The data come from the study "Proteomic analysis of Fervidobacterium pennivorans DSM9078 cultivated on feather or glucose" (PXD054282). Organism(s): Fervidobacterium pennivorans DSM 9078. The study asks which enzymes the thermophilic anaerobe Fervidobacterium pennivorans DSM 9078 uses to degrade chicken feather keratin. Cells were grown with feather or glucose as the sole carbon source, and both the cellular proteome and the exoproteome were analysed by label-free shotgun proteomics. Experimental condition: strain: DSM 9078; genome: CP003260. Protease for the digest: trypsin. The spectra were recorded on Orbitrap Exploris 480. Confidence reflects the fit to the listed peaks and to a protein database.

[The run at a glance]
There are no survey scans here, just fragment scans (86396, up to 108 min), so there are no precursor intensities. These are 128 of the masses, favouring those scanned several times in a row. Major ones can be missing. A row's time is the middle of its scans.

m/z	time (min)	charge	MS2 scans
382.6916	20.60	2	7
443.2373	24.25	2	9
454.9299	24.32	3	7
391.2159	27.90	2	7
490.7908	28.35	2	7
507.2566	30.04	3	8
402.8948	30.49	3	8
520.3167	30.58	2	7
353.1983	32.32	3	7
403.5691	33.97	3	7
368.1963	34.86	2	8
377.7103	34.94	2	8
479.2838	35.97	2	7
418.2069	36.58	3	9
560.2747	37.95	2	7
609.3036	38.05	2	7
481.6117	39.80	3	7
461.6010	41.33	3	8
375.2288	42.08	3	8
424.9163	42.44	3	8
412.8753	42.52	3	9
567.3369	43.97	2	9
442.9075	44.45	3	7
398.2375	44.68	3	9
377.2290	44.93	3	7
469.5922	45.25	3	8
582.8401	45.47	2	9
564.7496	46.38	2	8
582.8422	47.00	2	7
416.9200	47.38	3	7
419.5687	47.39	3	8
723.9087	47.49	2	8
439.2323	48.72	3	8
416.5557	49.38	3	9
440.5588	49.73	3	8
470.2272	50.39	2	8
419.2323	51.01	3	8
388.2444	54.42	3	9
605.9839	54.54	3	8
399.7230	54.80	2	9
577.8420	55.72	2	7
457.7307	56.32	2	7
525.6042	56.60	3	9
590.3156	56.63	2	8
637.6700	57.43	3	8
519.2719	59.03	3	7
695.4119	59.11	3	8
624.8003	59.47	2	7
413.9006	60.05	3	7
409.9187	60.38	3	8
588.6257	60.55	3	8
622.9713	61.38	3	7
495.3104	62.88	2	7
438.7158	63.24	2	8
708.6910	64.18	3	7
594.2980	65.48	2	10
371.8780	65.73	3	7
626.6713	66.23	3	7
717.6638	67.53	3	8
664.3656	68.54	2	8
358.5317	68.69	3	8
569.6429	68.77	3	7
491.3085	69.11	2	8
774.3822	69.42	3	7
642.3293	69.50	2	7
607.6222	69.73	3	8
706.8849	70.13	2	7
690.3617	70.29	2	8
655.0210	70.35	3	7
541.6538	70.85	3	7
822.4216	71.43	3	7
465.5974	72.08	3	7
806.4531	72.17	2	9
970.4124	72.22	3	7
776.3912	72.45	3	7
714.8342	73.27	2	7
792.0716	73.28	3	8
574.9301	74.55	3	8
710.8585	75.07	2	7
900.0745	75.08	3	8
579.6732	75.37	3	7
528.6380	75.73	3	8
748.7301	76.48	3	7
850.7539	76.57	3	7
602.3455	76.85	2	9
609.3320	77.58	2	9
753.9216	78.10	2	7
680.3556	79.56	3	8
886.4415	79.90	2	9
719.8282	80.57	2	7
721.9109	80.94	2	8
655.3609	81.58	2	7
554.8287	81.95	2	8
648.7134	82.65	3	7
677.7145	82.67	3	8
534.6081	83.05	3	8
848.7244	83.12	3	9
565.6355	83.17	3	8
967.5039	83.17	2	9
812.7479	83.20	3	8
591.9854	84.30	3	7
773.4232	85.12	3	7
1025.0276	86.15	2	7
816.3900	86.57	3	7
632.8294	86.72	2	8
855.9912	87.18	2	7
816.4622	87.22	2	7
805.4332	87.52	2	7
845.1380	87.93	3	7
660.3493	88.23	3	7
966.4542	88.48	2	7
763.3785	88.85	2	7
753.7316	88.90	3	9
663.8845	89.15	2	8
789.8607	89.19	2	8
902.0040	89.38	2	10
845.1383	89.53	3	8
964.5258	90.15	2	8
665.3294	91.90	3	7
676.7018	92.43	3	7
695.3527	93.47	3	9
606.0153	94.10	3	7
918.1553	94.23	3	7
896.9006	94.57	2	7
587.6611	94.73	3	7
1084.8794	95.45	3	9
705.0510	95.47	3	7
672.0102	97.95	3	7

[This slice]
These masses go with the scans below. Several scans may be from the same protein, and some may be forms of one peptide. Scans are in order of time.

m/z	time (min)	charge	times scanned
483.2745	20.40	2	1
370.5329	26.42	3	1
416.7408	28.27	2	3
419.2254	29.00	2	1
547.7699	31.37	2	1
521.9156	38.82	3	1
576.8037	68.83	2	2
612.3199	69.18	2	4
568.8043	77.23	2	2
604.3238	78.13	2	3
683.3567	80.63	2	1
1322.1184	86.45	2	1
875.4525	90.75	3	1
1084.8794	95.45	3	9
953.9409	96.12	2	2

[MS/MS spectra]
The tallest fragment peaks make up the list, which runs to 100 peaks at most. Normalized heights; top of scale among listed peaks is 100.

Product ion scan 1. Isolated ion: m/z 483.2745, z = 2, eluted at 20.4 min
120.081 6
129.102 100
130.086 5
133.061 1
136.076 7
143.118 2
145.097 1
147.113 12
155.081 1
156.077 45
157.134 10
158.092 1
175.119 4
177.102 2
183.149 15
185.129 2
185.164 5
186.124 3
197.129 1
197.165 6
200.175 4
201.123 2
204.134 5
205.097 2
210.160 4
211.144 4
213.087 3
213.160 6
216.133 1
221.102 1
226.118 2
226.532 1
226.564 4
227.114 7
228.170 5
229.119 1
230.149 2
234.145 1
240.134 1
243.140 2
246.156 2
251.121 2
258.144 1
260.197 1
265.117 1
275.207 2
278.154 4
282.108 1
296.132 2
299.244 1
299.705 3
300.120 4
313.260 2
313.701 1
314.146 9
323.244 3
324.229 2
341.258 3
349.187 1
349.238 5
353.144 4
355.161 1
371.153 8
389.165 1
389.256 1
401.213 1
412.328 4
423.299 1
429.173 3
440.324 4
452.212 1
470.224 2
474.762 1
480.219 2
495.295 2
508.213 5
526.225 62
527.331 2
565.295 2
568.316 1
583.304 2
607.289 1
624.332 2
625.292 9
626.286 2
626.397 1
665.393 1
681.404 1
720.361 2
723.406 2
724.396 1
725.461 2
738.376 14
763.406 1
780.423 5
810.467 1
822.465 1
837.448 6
Identified fragments:
m/z 156.077: y1
m/z 200.175: a2
m/z 210.160: b2-H2O
m/z 211.144: b2-NH3
m/z 227.114: y2
m/z 228.170: b2
m/z 282.108: internal PDS-H2O
m/z 296.132: y3-H2O
m/z 300.120: internal PDS
m/z 313.260: a3
m/z 314.146: y3
m/z 323.244: b3-H2O
m/z 324.229: b3-NH3
m/z 341.258: b3
m/z 371.153: internal PDSA
m/z 412.328: a4
m/z 423.299: b4-NH3
m/z 429.173: y4
m/z 440.324: b4
m/z 474.762: p-NH3 2+
m/z 508.213: y5-H2O
m/z 526.225: y5
m/z 607.289: y6-H2O
m/z 625.292: y6
m/z 720.361: y7-H2O
m/z 738.376: y7
m/z 810.467: b8
m/z 837.448: y8
Candidate peptides: {"KVLVPDSAH": 0.99}
Protein: Probable glycine dehydrogenase (decarboxylating) subunit 2 (gcvPB, H9UCE6)

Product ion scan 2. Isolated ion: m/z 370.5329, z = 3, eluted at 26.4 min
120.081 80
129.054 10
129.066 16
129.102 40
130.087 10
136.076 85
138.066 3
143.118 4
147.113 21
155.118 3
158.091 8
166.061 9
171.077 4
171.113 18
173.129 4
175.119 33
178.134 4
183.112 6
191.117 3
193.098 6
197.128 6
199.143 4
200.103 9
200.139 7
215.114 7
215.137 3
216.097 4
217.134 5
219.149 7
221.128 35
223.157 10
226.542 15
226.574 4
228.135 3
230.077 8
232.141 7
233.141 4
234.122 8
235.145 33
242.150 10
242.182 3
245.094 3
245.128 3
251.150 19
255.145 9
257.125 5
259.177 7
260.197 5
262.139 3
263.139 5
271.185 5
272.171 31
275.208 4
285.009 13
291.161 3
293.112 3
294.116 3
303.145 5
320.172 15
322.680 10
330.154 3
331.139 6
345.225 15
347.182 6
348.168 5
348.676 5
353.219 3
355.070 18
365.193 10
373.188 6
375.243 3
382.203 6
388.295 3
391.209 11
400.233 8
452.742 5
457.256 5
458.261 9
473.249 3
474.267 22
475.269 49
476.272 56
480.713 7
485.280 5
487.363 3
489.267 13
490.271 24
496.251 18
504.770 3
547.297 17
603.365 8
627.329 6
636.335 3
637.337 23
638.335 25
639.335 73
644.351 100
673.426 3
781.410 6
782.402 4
Identified fragments:
m/z 120.081: imm. F
m/z 158.091: y1-NH3
m/z 175.119: y1
m/z 216.097: b2
m/z 255.145: y2-NH3
m/z 272.171: y2
m/z 322.680: y5 2+
m/z 365.193: internal NLH
m/z 373.188: internal PFQ
m/z 391.209: y6 2+
m/z 400.233: y3
m/z 504.770: y8 2+
m/z 547.297: y4
m/z 627.329: y5-NH3
m/z 644.351: y5
m/z 781.410: y6
Candidate peptides: {"TNLHPFQPR": 0.99}
Protein: Probable glycine dehydrogenase (decarboxylating) subunit 2 (gcvPB, H9UCE6)

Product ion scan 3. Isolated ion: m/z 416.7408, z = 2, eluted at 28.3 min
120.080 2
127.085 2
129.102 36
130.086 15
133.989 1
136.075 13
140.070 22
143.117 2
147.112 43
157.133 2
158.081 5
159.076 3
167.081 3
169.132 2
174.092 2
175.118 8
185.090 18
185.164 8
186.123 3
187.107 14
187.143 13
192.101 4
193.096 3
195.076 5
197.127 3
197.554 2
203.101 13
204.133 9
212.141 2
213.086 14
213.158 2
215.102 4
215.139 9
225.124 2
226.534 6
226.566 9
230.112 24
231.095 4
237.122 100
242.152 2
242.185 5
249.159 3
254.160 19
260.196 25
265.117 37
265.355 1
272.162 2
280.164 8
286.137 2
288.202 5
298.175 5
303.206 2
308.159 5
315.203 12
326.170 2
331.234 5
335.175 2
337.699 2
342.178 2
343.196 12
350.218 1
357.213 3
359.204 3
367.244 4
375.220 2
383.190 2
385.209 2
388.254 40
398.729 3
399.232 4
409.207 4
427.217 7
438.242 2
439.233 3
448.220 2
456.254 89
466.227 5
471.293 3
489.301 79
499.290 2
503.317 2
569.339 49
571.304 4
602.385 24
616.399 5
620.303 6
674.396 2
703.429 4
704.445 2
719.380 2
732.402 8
Identified fragments:
m/z 129.102: y1-H2O
m/z 130.086: y1-NH3
m/z 147.112: y1
m/z 203.101: a2
m/z 213.086: b2-H2O
m/z 230.112: internal TGA
m/z 231.095: b2
m/z 242.185: y2-H2O
m/z 260.196: y2
m/z 272.162: internal ITG
m/z 326.170: b3-H2O
m/z 331.234: y3
m/z 343.196: internal ITGA
m/z 388.254: y4
m/z 427.217: b4-H2O
m/z 471.293: y5-H2O
m/z 489.301: y5
m/z 602.385: y6
m/z 703.429: y7
Candidate peptides: {"ETITGAIK": 0.99}
Protein: Probable glycine dehydrogenase (decarboxylating) subunit 2 (gcvPB, H9UCE6)

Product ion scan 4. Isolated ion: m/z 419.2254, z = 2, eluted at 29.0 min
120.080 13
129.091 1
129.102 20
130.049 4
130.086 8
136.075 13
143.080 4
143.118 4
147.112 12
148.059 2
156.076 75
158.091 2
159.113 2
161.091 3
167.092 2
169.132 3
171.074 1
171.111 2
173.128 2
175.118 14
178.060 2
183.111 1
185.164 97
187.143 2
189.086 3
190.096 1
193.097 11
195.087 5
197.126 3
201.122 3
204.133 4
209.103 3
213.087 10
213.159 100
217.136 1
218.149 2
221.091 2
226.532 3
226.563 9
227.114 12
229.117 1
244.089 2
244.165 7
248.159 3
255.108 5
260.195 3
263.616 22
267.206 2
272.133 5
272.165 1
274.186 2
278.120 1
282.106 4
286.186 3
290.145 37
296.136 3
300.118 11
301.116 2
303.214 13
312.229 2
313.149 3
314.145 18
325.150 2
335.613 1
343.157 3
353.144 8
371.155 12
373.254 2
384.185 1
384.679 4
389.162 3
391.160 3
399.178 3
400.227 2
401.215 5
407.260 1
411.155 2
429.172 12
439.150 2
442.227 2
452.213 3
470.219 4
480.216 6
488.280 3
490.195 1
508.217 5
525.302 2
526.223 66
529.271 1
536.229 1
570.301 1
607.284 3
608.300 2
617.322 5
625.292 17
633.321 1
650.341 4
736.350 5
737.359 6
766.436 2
Compared with scan 1, this peptide measures about 128.10 Da lighter. The peaks in common include that scan's y1, y2, y3, y4, y5 and y6. Moved by the same mass: scan 1's b3 to 213.159 (b2 here), b4 to 312.229 (b3 here).
Identified fragments:
m/z 156.076: y1
m/z 169.132: internal VP-CO
m/z 185.164: a2
m/z 197.126: internal VP
m/z 209.103: y2-H2O
m/z 213.087: internal PD
m/z 213.159: b2
m/z 227.114: y2
m/z 263.616: y5 2+
m/z 282.106: internal PDS-H2O
m/z 296.136: y3-H2O
m/z 300.118: internal PDS
m/z 312.229: b3
m/z 313.149: y6 2+
m/z 314.145: y3
m/z 371.155: internal PDSA
m/z 429.172: y4
m/z 508.217: y5-H2O
m/z 526.223: y5
m/z 607.284: y6-H2O
m/z 625.292: y6
Candidate peptides: {"VLVPDSAH": 0.99}
Protein: Probable glycine dehydrogenase (decarboxylating) subunit 2 (gcvPB, H9UCE6)

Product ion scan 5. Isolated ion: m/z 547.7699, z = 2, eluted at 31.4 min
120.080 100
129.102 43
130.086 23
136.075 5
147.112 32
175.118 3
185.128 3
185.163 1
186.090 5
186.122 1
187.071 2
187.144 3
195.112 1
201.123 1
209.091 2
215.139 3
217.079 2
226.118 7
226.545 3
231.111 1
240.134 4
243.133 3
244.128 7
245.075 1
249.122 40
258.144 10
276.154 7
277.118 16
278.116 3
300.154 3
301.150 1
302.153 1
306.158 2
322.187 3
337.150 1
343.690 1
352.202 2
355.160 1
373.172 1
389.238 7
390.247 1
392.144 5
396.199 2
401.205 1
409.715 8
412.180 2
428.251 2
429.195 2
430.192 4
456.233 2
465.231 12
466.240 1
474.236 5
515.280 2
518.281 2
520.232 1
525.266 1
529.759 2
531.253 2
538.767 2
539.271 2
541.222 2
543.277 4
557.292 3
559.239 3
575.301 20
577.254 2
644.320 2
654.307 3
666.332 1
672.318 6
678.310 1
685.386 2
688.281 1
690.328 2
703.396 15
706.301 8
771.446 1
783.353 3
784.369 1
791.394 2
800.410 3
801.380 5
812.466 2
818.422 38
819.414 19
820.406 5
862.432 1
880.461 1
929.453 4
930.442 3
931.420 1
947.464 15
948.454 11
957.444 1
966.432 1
Identified fragments:
m/z 120.080: imm. F
m/z 129.102: y1-H2O
m/z 130.086: y1-NH3
m/z 147.112: y1
m/z 186.122: internal KG
m/z 187.071: internal GE
m/z 215.139: internal EL-CO
m/z 243.133: internal EL
m/z 244.128: internal DK
m/z 245.075: internal ED
m/z 249.122: a2
m/z 258.144: y2-H2O
m/z 276.154: y2
m/z 277.118: b2
m/z 300.154: internal GEL
m/z 301.150: internal DKG
m/z 343.690: y6-NH3 2+
m/z 352.202: y6 2+
m/z 355.160: internal EDK-H2O
m/z 373.172: internal EDK
m/z 389.238: y3
m/z 392.144: b3
m/z 401.205: y7-NH3 2+
m/z 409.715: y7 2+
m/z 428.251: internal KGEL
m/z 429.195: internal GELE
m/z 430.192: internal EDKG
m/z 465.231: y8-H2O 2+
m/z 474.236: y8 2+
m/z 518.281: y4
m/z 538.767: p-H2O 2+
m/z 539.271: p-H2O 2+ iso1
m/z 557.292: y5-H2O
m/z 575.301: y5
m/z 577.254: b5
m/z 678.310: a6
m/z 685.386: y6-H2O
m/z 703.396: y6
m/z 706.301: b6
m/z 800.410: y7-H2O
m/z 801.380: b7-H2O
m/z 818.422: y7
m/z 929.453: y8-H2O
m/z 930.442: y8-NH3
m/z 947.464: y8
Candidate peptides: {"FEDKGELEK": 0.99}
Protein: Probable glycine dehydrogenase (decarboxylating) subunit 2 (gcvPB, H9UCE6)

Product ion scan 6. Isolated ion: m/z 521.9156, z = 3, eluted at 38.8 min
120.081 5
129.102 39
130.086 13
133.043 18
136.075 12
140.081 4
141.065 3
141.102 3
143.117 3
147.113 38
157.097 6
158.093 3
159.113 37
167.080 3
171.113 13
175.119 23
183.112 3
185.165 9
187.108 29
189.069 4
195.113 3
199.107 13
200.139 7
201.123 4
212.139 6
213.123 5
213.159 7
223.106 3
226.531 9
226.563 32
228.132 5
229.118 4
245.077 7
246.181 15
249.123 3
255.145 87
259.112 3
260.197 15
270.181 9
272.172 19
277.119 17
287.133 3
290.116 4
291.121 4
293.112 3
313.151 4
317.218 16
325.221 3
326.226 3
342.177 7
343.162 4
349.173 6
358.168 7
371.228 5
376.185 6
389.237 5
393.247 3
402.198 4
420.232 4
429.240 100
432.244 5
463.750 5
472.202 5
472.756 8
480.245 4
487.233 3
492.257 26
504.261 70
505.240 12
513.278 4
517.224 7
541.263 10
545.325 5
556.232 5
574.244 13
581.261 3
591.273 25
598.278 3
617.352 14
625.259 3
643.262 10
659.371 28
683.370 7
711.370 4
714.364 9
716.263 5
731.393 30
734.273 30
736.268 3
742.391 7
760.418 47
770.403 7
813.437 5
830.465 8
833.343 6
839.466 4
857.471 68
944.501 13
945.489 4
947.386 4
Identified fragments:
m/z 129.102: y1-H2O
m/z 130.086: y1-NH3
m/z 133.043: imm. C(cam)
m/z 147.113: y1
m/z 199.107: b2-NH3
m/z 255.145: b3-H2O
m/z 259.112: b5 2+
m/z 260.197: y2
m/z 343.162: internal NLD
m/z 371.228: y3-H2O
m/z 389.237: y3
m/z 402.198: b4
m/z 472.202: internal NLDE
m/z 487.233: y4-NH3
m/z 504.261: y4
m/z 517.224: b5
m/z 556.232: b6-H2O
m/z 574.244: b6
m/z 617.352: y5
m/z 714.364: y6-NH3
m/z 716.263: b7-H2O
m/z 731.393: y6
m/z 734.273: b7
m/z 813.437: y7-NH3
m/z 830.465: y7
m/z 833.343: b8
m/z 947.386: b9
Candidate peptides: {"KSGEDGC[+57.0215]VNLDELK": 0.99}
Protein: Probable glycine dehydrogenase (decarboxylating) subunit 2 (gcvPB, H9UCE6)

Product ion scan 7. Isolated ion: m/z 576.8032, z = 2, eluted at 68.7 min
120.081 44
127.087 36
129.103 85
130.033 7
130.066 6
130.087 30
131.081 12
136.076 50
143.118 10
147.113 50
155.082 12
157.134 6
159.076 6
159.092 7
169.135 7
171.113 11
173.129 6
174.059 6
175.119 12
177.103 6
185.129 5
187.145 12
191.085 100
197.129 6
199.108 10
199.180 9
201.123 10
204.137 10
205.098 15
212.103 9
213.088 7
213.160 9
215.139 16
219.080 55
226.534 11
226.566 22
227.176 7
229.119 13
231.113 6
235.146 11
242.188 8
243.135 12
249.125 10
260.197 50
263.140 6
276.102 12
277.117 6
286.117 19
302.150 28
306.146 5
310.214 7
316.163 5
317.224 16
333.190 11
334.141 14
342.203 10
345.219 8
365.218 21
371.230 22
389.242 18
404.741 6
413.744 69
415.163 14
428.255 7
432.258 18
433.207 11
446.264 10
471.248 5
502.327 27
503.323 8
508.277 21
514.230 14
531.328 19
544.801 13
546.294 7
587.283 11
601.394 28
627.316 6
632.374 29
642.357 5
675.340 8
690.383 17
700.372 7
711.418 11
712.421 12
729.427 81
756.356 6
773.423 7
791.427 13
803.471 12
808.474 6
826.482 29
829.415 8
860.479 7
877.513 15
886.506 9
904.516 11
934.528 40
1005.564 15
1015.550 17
Identified fragments:
m/z 120.081: imm. F
m/z 129.103: y1-H2O
m/z 130.087: y1-NH3
m/z 147.113: y1
m/z 155.082: b2-CH4SO
m/z 191.085: a2
m/z 212.103: b3-CH4SO
m/z 219.080: b2
m/z 242.188: y2-H2O
m/z 260.197: y2
m/z 276.102: b3
m/z 334.141: internal GFE
m/z 342.203: internal EVI
m/z 371.230: y3-H2O
m/z 389.242: y3
m/z 433.207: internal GFEV
m/z 471.248: internal EVIE
m/z 502.327: y4
m/z 544.801: p-CH4SO 2+
m/z 587.283: b6-CH4SO
m/z 601.394: y5
m/z 700.372: b7-CH4SO
m/z 712.421: y6-H2O
m/z 829.415: b8-CH4SO
m/z 860.479: y7-NH3
m/z 877.513: y7
m/z 934.528: y8
m/z 1005.564: y9
Candidate peptides: {"M[+15.9949]AGFEVIELK": 0.99}
Protein: Probable glycine dehydrogenase (decarboxylating) subunit 2 (gcvPB, H9UCE6)

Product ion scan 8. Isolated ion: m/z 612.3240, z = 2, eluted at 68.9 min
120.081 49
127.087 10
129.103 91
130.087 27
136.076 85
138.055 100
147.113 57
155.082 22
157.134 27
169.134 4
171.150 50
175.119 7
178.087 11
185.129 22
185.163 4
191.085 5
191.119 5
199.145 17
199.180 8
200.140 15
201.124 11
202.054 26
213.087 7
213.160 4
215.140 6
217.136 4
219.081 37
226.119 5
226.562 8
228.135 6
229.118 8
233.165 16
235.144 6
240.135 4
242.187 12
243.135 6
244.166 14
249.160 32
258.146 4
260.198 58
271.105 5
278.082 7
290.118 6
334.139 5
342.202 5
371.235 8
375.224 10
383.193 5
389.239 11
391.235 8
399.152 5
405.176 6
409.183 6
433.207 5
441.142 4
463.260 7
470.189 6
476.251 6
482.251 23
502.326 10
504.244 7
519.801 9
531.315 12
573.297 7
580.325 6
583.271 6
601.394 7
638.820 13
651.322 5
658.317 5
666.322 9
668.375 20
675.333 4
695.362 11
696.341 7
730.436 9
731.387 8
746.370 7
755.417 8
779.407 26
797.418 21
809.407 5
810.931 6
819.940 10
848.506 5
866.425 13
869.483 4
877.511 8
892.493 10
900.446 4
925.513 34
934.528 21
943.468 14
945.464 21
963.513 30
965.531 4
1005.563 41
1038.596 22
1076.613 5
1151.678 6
Compared with scan 7, the neutral mass is about 71.04 Da heavier. Recurring here: that scan's y1, y2, y3, y4, y5, y7, y8 and y9. Shifted by that mass: scan 7's b2 to 290.118 (b3 here).
Identified fragments:
m/z 120.081: imm. F
m/z 129.103: y1-H2O
m/z 130.087: y1-NH3
m/z 147.113: y1
m/z 155.082: b2-CH4SO
m/z 191.085: a2
m/z 219.081: b2
m/z 226.119: b3-CH4SO
m/z 242.187: y2-H2O
m/z 260.198: y2
m/z 290.118: b3
m/z 334.139: internal GFE
m/z 342.202: internal EVI
m/z 389.239: y3
m/z 405.176: internal AGFE
m/z 433.207: internal GFEV
m/z 502.326: y4
m/z 580.325: p-CH4SO 2+
m/z 601.394: y5
m/z 658.317: b7-CH4SO
m/z 730.436: y6
m/z 877.511: y7
m/z 900.446: b9-CH4SO
m/z 934.528: y8
m/z 1005.563: y9
Candidate peptides: {"AM[+15.9949]AGFEVIELK": 0.90}
Protein: Probable glycine dehydrogenase (decarboxylating) subunit 2 (gcvPB, H9UCE6)

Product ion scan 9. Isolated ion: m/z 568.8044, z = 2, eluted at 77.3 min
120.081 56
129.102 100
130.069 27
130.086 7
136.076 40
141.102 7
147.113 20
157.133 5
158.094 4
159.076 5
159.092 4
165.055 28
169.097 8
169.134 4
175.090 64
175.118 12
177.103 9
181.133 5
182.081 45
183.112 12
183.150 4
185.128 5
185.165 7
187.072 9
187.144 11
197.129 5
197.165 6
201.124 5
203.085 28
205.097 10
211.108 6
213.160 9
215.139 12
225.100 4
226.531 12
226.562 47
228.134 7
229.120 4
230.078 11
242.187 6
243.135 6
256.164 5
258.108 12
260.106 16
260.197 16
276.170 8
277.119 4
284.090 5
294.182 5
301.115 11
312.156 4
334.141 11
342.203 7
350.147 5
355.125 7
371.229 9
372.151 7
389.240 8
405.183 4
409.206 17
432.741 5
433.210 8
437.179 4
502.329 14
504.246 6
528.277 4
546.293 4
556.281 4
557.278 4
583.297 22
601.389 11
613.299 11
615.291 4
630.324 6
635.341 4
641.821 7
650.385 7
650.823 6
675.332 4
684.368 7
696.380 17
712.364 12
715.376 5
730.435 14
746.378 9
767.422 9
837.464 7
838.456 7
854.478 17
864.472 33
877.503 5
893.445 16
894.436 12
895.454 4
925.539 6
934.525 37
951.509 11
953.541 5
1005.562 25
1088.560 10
Against scan 7, the neutral mass is about 16.00 Da lighter. Shared peaks include that scan's y1, y2, y3, y4, y5, y7, y8 and y9. Moved by the same mass: scan 7's b2 to 203.085, b3 to 260.106.
Identified fragments:
m/z 120.081: imm. F
m/z 129.102: y1-H2O
m/z 130.086: y1-NH3
m/z 147.113: y1
m/z 175.090: a2
m/z 203.085: b2
m/z 242.187: y2-H2O
m/z 260.106: b3
m/z 260.197: y2
m/z 334.141: internal GFE
m/z 342.203: internal EVI
m/z 371.229: y3-H2O
m/z 389.240: y3
m/z 433.210: internal GFEV
m/z 502.329: y4
m/z 601.389: y5
m/z 730.435: y6
m/z 877.503: y7
m/z 934.525: y8
m/z 1005.562: y9
Candidate peptides: {"MAGFEVIELK": 0.99}
Protein: Probable glycine dehydrogenase (decarboxylating) subunit 2 (gcvPB, H9UCE6)

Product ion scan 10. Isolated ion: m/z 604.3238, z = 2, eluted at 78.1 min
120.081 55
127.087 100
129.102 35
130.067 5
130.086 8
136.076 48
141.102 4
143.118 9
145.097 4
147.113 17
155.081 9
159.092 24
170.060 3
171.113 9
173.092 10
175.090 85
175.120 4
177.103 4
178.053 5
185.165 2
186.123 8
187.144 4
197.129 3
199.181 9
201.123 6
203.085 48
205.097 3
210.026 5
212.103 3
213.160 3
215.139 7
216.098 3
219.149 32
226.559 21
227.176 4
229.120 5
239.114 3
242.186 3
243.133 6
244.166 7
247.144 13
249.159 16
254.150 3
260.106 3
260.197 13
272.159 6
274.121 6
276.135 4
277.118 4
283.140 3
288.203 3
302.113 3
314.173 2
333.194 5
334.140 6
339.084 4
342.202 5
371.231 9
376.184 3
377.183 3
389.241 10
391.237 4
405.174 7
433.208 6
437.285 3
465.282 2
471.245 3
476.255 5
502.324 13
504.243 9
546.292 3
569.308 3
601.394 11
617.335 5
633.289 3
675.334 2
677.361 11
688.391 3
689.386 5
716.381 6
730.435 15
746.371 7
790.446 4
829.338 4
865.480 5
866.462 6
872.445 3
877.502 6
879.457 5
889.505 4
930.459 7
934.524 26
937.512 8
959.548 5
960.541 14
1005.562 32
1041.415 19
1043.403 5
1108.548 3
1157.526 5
Against scan 8, this peptide measures about 16.00 Da lighter. The peaks in common include scan 8's y2, y3, y4, y5, y6, y7, y8 and y9. Moved by the same mass: scan 8's b2 to 203.085, b3 to 274.121.
Identified fragments:
m/z 120.081: imm. F
m/z 129.102: y1-H2O
m/z 130.086: y1-NH3
m/z 147.113: y1
m/z 175.090: a2
m/z 203.085: b2
m/z 242.186: y2-H2O
m/z 260.106: internal MAG
m/z 260.197: y2
m/z 274.121: b3
m/z 276.135: internal AGF
m/z 334.140: internal GFE
m/z 342.202: internal EVI
m/z 371.231: y3-H2O
m/z 376.184: internal FEV
m/z 389.241: y3
m/z 405.174: internal AGFE
m/z 433.208: internal GFEV
m/z 471.245: internal EVIE
m/z 502.324: y4
m/z 601.394: y5
m/z 730.435: y6
m/z 877.502: y7
m/z 934.524: y8
m/z 1005.562: y9
Candidate peptides: {"AMAGFEVIELK": 0.99}
Protein: Probable glycine dehydrogenase (decarboxylating) subunit 2 (gcvPB, H9UCE6)

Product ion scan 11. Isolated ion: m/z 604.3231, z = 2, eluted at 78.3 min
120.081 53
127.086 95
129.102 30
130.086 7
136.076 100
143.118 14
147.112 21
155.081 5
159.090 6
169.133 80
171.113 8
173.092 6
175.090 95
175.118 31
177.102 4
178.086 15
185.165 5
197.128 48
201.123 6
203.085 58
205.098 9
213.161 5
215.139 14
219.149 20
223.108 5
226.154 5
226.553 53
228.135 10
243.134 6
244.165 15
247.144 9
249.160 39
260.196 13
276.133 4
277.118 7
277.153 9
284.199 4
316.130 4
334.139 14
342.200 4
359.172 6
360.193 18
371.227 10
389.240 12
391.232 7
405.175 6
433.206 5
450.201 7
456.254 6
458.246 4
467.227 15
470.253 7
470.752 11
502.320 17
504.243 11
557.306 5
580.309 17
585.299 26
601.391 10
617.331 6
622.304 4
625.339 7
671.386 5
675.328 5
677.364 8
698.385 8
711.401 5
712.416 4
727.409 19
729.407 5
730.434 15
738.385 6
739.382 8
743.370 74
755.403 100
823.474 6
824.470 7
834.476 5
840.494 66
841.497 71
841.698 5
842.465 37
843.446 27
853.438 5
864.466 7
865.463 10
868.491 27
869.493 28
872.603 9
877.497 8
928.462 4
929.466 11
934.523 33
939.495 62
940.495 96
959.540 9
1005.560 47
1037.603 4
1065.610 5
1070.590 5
Same precursor as scan 10 and at about the same time. Recurring here: that scan's y2, y3, y4, y5, y6, y7, y8 and y9.
Identified fragments:
m/z 120.081: imm. F
m/z 129.102: y1-H2O
m/z 130.086: y1-NH3
m/z 147.112: y1
m/z 175.090: a2
m/z 203.085: b2
m/z 260.196: y2
m/z 276.133: internal AGF
m/z 316.130: internal GFE-H2O
m/z 334.139: internal GFE
m/z 342.200: internal EVI
m/z 371.227: y3-H2O
m/z 389.240: y3
m/z 405.175: internal AGFE
m/z 433.206: internal GFEV
m/z 502.320: y4
m/z 601.391: y5
m/z 712.416: y6-H2O
m/z 730.434: y6
m/z 877.497: y7
m/z 934.523: y8
m/z 1005.560: y9
Candidate peptides: {"AMAGFEVIELK": 0.99}
Protein: Probable glycine dehydrogenase (decarboxylating) subunit 2 (gcvPB, H9UCE6)

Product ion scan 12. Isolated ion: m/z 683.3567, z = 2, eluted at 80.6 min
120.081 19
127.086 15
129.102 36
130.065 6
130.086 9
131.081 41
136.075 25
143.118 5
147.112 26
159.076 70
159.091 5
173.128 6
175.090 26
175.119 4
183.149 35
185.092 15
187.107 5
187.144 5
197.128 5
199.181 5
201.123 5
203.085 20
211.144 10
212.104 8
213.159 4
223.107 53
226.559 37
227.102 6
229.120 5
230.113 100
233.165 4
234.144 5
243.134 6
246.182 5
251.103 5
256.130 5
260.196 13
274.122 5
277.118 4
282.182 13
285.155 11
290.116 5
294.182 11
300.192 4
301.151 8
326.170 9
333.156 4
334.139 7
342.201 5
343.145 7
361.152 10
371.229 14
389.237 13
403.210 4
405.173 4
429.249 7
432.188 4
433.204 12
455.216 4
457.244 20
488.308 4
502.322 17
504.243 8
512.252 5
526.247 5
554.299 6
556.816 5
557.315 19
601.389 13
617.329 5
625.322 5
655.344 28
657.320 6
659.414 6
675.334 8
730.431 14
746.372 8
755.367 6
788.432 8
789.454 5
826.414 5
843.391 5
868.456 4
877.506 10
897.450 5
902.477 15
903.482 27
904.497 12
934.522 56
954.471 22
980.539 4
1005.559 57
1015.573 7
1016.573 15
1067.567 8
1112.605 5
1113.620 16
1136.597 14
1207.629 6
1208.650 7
Compared with scan 10, the neutral mass is about 158.07 Da heavier. The peaks in common include that scan's y2, y3, y4, y5, y6, y7, y8 and y9. Moved by the same mass: that scan's b2 to 361.152 (b4 here), b3 to 432.188 (b5 here).
Identified fragments:
m/z 120.081: imm. F
m/z 129.102: y1-H2O
m/z 130.086: y1-NH3
m/z 131.081: a2
m/z 147.112: y1
m/z 159.076: b2
m/z 212.104: b3-H2O
m/z 230.113: b3
m/z 260.196: y2
m/z 274.122: internal AAM
m/z 333.156: a4
m/z 334.139: internal GFE
m/z 342.201: internal EVI
m/z 343.145: b4-H2O
m/z 361.152: b4
m/z 371.229: y3-H2O
m/z 389.237: y3
m/z 405.173: internal AGFE
m/z 432.188: b5
m/z 433.204: internal GFEV
m/z 502.322: y4
m/z 601.389: y5
m/z 730.431: y6
m/z 877.506: y7
m/z 934.522: y8
m/z 1005.559: y9
m/z 1136.597: y10
m/z 1207.629: y11
Candidate peptides: {"SAAMAGFEVIELK": 0.99}
Protein: Probable glycine dehydrogenase (decarboxylating) subunit 2 (gcvPB, H9UCE6)

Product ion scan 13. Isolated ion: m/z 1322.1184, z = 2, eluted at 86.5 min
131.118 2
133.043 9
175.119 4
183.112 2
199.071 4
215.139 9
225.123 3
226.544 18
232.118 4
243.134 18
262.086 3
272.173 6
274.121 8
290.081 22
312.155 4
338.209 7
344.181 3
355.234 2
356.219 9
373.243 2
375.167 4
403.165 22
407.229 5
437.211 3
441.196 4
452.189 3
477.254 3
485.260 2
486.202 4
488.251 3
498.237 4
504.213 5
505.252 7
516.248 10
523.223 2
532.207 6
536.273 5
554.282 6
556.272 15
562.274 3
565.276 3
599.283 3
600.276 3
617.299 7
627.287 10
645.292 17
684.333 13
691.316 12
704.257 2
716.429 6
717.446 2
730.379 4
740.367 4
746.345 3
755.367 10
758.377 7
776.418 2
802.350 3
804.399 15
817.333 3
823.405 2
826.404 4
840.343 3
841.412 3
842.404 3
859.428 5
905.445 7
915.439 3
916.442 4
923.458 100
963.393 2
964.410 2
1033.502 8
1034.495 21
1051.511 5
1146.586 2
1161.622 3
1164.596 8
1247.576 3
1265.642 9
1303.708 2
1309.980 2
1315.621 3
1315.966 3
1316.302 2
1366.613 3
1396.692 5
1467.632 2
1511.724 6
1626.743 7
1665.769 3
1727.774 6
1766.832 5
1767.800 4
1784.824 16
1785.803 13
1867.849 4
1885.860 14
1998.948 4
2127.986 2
Identified fragments:
m/z 133.043: imm. C(cam)
m/z 215.139: a2
m/z 225.123: b2-H2O
m/z 243.134: b2
m/z 262.086: internal C[+57.0215]E-CO
m/z 274.121: internal LC[+57.0215]
m/z 290.081: internal C[+57.0215]E
m/z 338.209: b3-H2O
m/z 344.181: y3-H2O
m/z 356.219: b3
m/z 403.165: internal LC[+57.0215]E
m/z 488.251: a4
m/z 498.237: b4-H2O
m/z 504.213: internal C[+57.0215]EIT
m/z 505.252: internal PAAGAH
m/z 516.248: b4
m/z 556.272: y5
m/z 617.299: a5
m/z 627.287: b5-H2O
m/z 645.292: b5
m/z 684.333: y7
m/z 730.379: a6
m/z 740.367: b6-H2O
m/z 755.367: y8
m/z 758.377: b6
m/z 826.404: y9
m/z 841.412: b7-H2O
m/z 859.428: b7
m/z 905.445: y10-H2O
m/z 916.442: b8
m/z 923.458: y10
m/z 1033.502: y11-H2O
m/z 1034.495: y11-NH3
m/z 1051.511: y11
m/z 1146.586: y12-H2O
m/z 1164.596: y12
m/z 1265.642: y13
m/z 1396.692: y14
m/z 1511.724: y15
m/z 1626.743: y16
m/z 1727.774: y17
m/z 1767.800: y18-NH3
m/z 1784.824: y18
m/z 1867.849: y19-H2O
m/z 1885.860: y19
m/z 1998.948: y20
m/z 2127.986: y21
Candidate peptides: {"ELLC[+57.0215]EITGTDDMTLQPAAGAHGELT": 0.99}
Protein: Probable glycine dehydrogenase (decarboxylating) subunit 2 (gcvPB, H9UCE6)

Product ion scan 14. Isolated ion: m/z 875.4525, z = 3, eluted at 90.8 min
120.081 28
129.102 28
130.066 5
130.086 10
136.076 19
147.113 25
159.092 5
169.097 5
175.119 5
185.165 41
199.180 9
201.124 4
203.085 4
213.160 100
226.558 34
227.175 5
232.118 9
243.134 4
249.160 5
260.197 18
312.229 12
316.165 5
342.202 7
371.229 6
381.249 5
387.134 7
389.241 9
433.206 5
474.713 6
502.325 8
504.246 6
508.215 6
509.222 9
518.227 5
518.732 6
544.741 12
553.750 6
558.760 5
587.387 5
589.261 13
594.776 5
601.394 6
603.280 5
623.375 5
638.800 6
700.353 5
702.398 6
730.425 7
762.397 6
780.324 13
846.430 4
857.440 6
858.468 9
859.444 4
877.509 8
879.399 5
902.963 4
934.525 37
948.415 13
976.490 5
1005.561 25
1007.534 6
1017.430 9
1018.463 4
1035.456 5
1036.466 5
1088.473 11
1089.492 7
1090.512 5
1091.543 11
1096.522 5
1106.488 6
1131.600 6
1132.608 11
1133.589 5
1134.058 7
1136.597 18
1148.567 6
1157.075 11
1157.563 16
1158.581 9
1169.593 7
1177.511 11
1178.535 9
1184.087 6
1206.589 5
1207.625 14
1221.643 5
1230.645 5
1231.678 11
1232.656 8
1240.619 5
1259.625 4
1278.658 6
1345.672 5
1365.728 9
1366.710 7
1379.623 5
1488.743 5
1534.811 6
Against scan 12, the neutral mass is about 1258.64 Da heavier. Recurring here: that scan's y4, y5, y6, y7, y8, y9, y10 and y11. Moved by the same mass: that scan's b3 to 1488.743 (b16 here).
Identified fragments:
m/z 120.081: imm. F
m/z 129.102: y1-H2O
m/z 130.086: y1-NH3
m/z 147.113: y1
m/z 169.097: internal PA
m/z 185.165: a2
m/z 203.085: internal AM
m/z 213.160: b2
m/z 243.134: internal IE
m/z 260.197: y2
m/z 312.229: b3
m/z 342.202: internal EVI
m/z 371.229: y3-H2O
m/z 389.241: y3
m/z 433.206: internal GFEV
m/z 502.325: y4
m/z 508.215: internal PDSAH
m/z 601.394: y5
m/z 700.353: b15-H2O 2+
m/z 730.425: y6
m/z 877.509: y7
m/z 934.525: y8
m/z 1005.561: y9
m/z 1091.543: b11
m/z 1136.597: y10
m/z 1148.567: y23-NH3 2+
m/z 1157.075: y23 2+
m/z 1206.589: y24 2+
m/z 1207.625: y11
m/z 1259.625: b13
m/z 1278.658: y12
m/z 1365.728: y13
m/z 1488.743: b16
Candidate peptides: {"VLVPDSAHGTNPASAAMAGFEVIELK": 0.99}
Protein: Probable glycine dehydrogenase (decarboxylating) subunit 2 (gcvPB, H9UCE6)

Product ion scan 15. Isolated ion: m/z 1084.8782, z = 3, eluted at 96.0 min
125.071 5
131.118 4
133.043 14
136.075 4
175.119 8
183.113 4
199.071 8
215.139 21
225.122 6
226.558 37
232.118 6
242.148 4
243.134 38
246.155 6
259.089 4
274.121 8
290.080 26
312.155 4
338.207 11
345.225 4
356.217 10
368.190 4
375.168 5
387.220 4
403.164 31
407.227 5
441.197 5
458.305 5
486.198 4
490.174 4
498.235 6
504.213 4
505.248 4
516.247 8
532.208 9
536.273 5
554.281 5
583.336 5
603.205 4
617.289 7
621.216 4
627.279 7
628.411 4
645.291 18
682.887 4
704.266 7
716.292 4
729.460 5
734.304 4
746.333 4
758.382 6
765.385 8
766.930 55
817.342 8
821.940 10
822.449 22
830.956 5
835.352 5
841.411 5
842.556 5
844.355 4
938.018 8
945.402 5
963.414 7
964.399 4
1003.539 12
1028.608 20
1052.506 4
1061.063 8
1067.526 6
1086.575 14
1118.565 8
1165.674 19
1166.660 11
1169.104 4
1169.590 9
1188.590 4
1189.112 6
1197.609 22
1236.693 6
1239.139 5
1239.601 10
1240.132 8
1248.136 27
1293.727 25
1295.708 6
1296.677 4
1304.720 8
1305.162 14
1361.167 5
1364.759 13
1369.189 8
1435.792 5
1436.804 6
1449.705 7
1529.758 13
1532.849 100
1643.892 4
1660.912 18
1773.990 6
Compared with scan 13, the neutral mass is about 609.39 Da heavier. Shared peaks include scan 13's b2, b3, b4, b5 and b6. Moved by the same mass: scan 13's y5 to 1165.674 (y11 here), y7 to 1293.727 (y13 here), y8 to 1364.759 (y14 here), y9 to 1435.792 (y15 here), y10 to 1532.849 (y16 here).
Identified fragments:
m/z 133.043: imm. C(cam)
m/z 175.119: y1
m/z 215.139: a2
m/z 225.122: b2-H2O
m/z 242.148: internal LQ
m/z 243.134: b2
m/z 246.155: y2
m/z 274.121: internal LC[+57.0215]
m/z 290.080: internal C[+57.0215]E
m/z 338.207: b3-H2O
m/z 345.225: y3
m/z 356.217: b3
m/z 368.190: internal QPAA
m/z 403.164: internal LC[+57.0215]E
m/z 458.305: y4
m/z 498.235: b4-H2O
m/z 504.213: internal C[+57.0215]EIT
m/z 505.248: internal PAAGAH
m/z 516.247: b4
m/z 583.336: y11 2+
m/z 627.279: b5-H2O
m/z 628.411: y6
m/z 645.291: b5
m/z 682.887: y14 2+
m/z 729.460: y7
m/z 758.382: b6
m/z 766.930: y16 2+
m/z 821.940: y17-H2O 2+
m/z 822.449: y17-NH3 2+
m/z 830.956: y17 2+
m/z 841.411: b7-H2O
m/z 842.556: y8
m/z 938.018: y19 2+
m/z 1003.539: y20 2+
m/z 1028.608: y10
m/z 1061.063: y21 2+
m/z 1118.565: y22 2+
m/z 1165.674: y11
m/z 1169.104: y23 2+
m/z 1188.590: y24-H2O 2+
m/z 1197.609: y24 2+
m/z 1236.693: y12
m/z 1239.139: y25-H2O 2+
m/z 1239.601: y25-NH3 2+
m/z 1248.136: y25 2+
m/z 1293.727: y13
m/z 1364.759: y14
m/z 1369.189: y27 2+
m/z 1435.792: y15
m/z 1436.804: y15 iso1
m/z 1532.849: y16
m/z 1643.892: y17-NH3
m/z 1660.912: y17
m/z 1773.990: y18
Candidate peptides: {"ELLC[+57.0215]EITGTDDMTLQPAAGAHGELTGLLVAR": 0.99}
Protein: Probable glycine dehydrogenase (decarboxylating) subunit 2 (gcvPB, H9UCE6)

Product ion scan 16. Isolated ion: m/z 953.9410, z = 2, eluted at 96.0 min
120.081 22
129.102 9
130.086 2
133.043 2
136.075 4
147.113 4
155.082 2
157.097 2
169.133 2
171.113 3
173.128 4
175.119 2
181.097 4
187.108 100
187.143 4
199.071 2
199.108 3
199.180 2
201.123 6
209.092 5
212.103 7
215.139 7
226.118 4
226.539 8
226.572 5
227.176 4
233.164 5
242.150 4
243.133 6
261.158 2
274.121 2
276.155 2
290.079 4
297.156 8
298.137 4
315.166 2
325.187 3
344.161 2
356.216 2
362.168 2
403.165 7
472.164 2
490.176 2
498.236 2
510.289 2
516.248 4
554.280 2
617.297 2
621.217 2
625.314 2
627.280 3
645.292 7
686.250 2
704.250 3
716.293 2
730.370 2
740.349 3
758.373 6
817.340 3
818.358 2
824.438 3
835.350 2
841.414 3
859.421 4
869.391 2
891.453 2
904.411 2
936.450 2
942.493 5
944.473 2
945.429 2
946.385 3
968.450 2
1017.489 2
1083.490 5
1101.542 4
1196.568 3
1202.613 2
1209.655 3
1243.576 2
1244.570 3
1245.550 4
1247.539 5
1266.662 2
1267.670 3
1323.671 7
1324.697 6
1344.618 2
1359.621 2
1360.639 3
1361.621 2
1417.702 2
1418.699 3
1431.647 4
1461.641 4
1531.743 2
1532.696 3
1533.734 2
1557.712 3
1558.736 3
Against scan 13, the neutral mass is about 736.35 Da lighter. The peaks in common include scan 13's b2, b3, b4, b5, b6 and b7. Shifted by that mass: that scan's y10 to 187.108 (y2 here).
Identified fragments:
m/z 133.043: imm. C(cam)
m/z 187.108: y2
m/z 215.139: a2
m/z 243.133: b2
m/z 297.156: y3-H2O
m/z 298.137: y3-NH3
m/z 315.166: y3
m/z 356.216: b3
m/z 403.165: internal LC[+57.0215]E
m/z 498.236: b4-H2O
m/z 516.248: b4
m/z 617.297: a5
m/z 627.280: b5-H2O
m/z 645.292: b5
m/z 758.373: b6
m/z 841.414: b7-H2O
m/z 859.421: b7
m/z 945.429: p-NH3 2+
m/z 1017.489: b9
m/z 1244.570: y12-H2O
m/z 1247.539: b11
Candidate peptides: {"ELLC[+57.0215]EITGTDDMTLQPA": 0.99}
Protein: Probable glycine dehydrogenase (decarboxylating) subunit 2 (gcvPB, H9UCE6)

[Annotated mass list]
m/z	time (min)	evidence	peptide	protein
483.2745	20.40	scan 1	KVLVPDSAH	gcvPB
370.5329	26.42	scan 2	TNLHPFQPR	gcvPB
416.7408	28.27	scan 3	ETITGAIK	gcvPB
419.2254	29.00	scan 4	VLVPDSAH	gcvPB
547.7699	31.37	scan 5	FEDKGELEK	gcvPB
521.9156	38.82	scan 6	KSGEDGC[+57.0215]VNLDELK	gcvPB
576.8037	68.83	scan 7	M[+15.9949]AGFEVIELK	gcvPB
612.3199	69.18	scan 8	AM[+15.9949]AGFEVIELK	gcvPB
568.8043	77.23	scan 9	MAGFEVIELK	gcvPB
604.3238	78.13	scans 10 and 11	AMAGFEVIELK	gcvPB
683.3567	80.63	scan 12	SAAMAGFEVIELK	gcvPB
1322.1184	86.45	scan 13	ELLC[+57.0215]EITGTDDMTLQPAAGAHGELT	gcvPB
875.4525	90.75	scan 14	VLVPDSAHGTNPASAAMAGFEVIELK	gcvPB
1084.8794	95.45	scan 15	ELLC[+57.0215]EITGTDDMTLQPAAGAHGELTGLLVAR	gcvPB
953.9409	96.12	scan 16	ELLC[+57.0215]EITGTDDMTLQPA	gcvPB

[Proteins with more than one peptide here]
- Scans 1, 2, 3, 4, 5, 6, 7, 8, 9, 10, 11, 12, 13, 14, 15 and 16: 13 peptides of Probable glycine dehydrogenase (decarboxylating) subunit 2 (gcvPB, H9UCE6). These scans cover residues 89-105, 112-142, 145-153 and 156-195 of its 477 residues.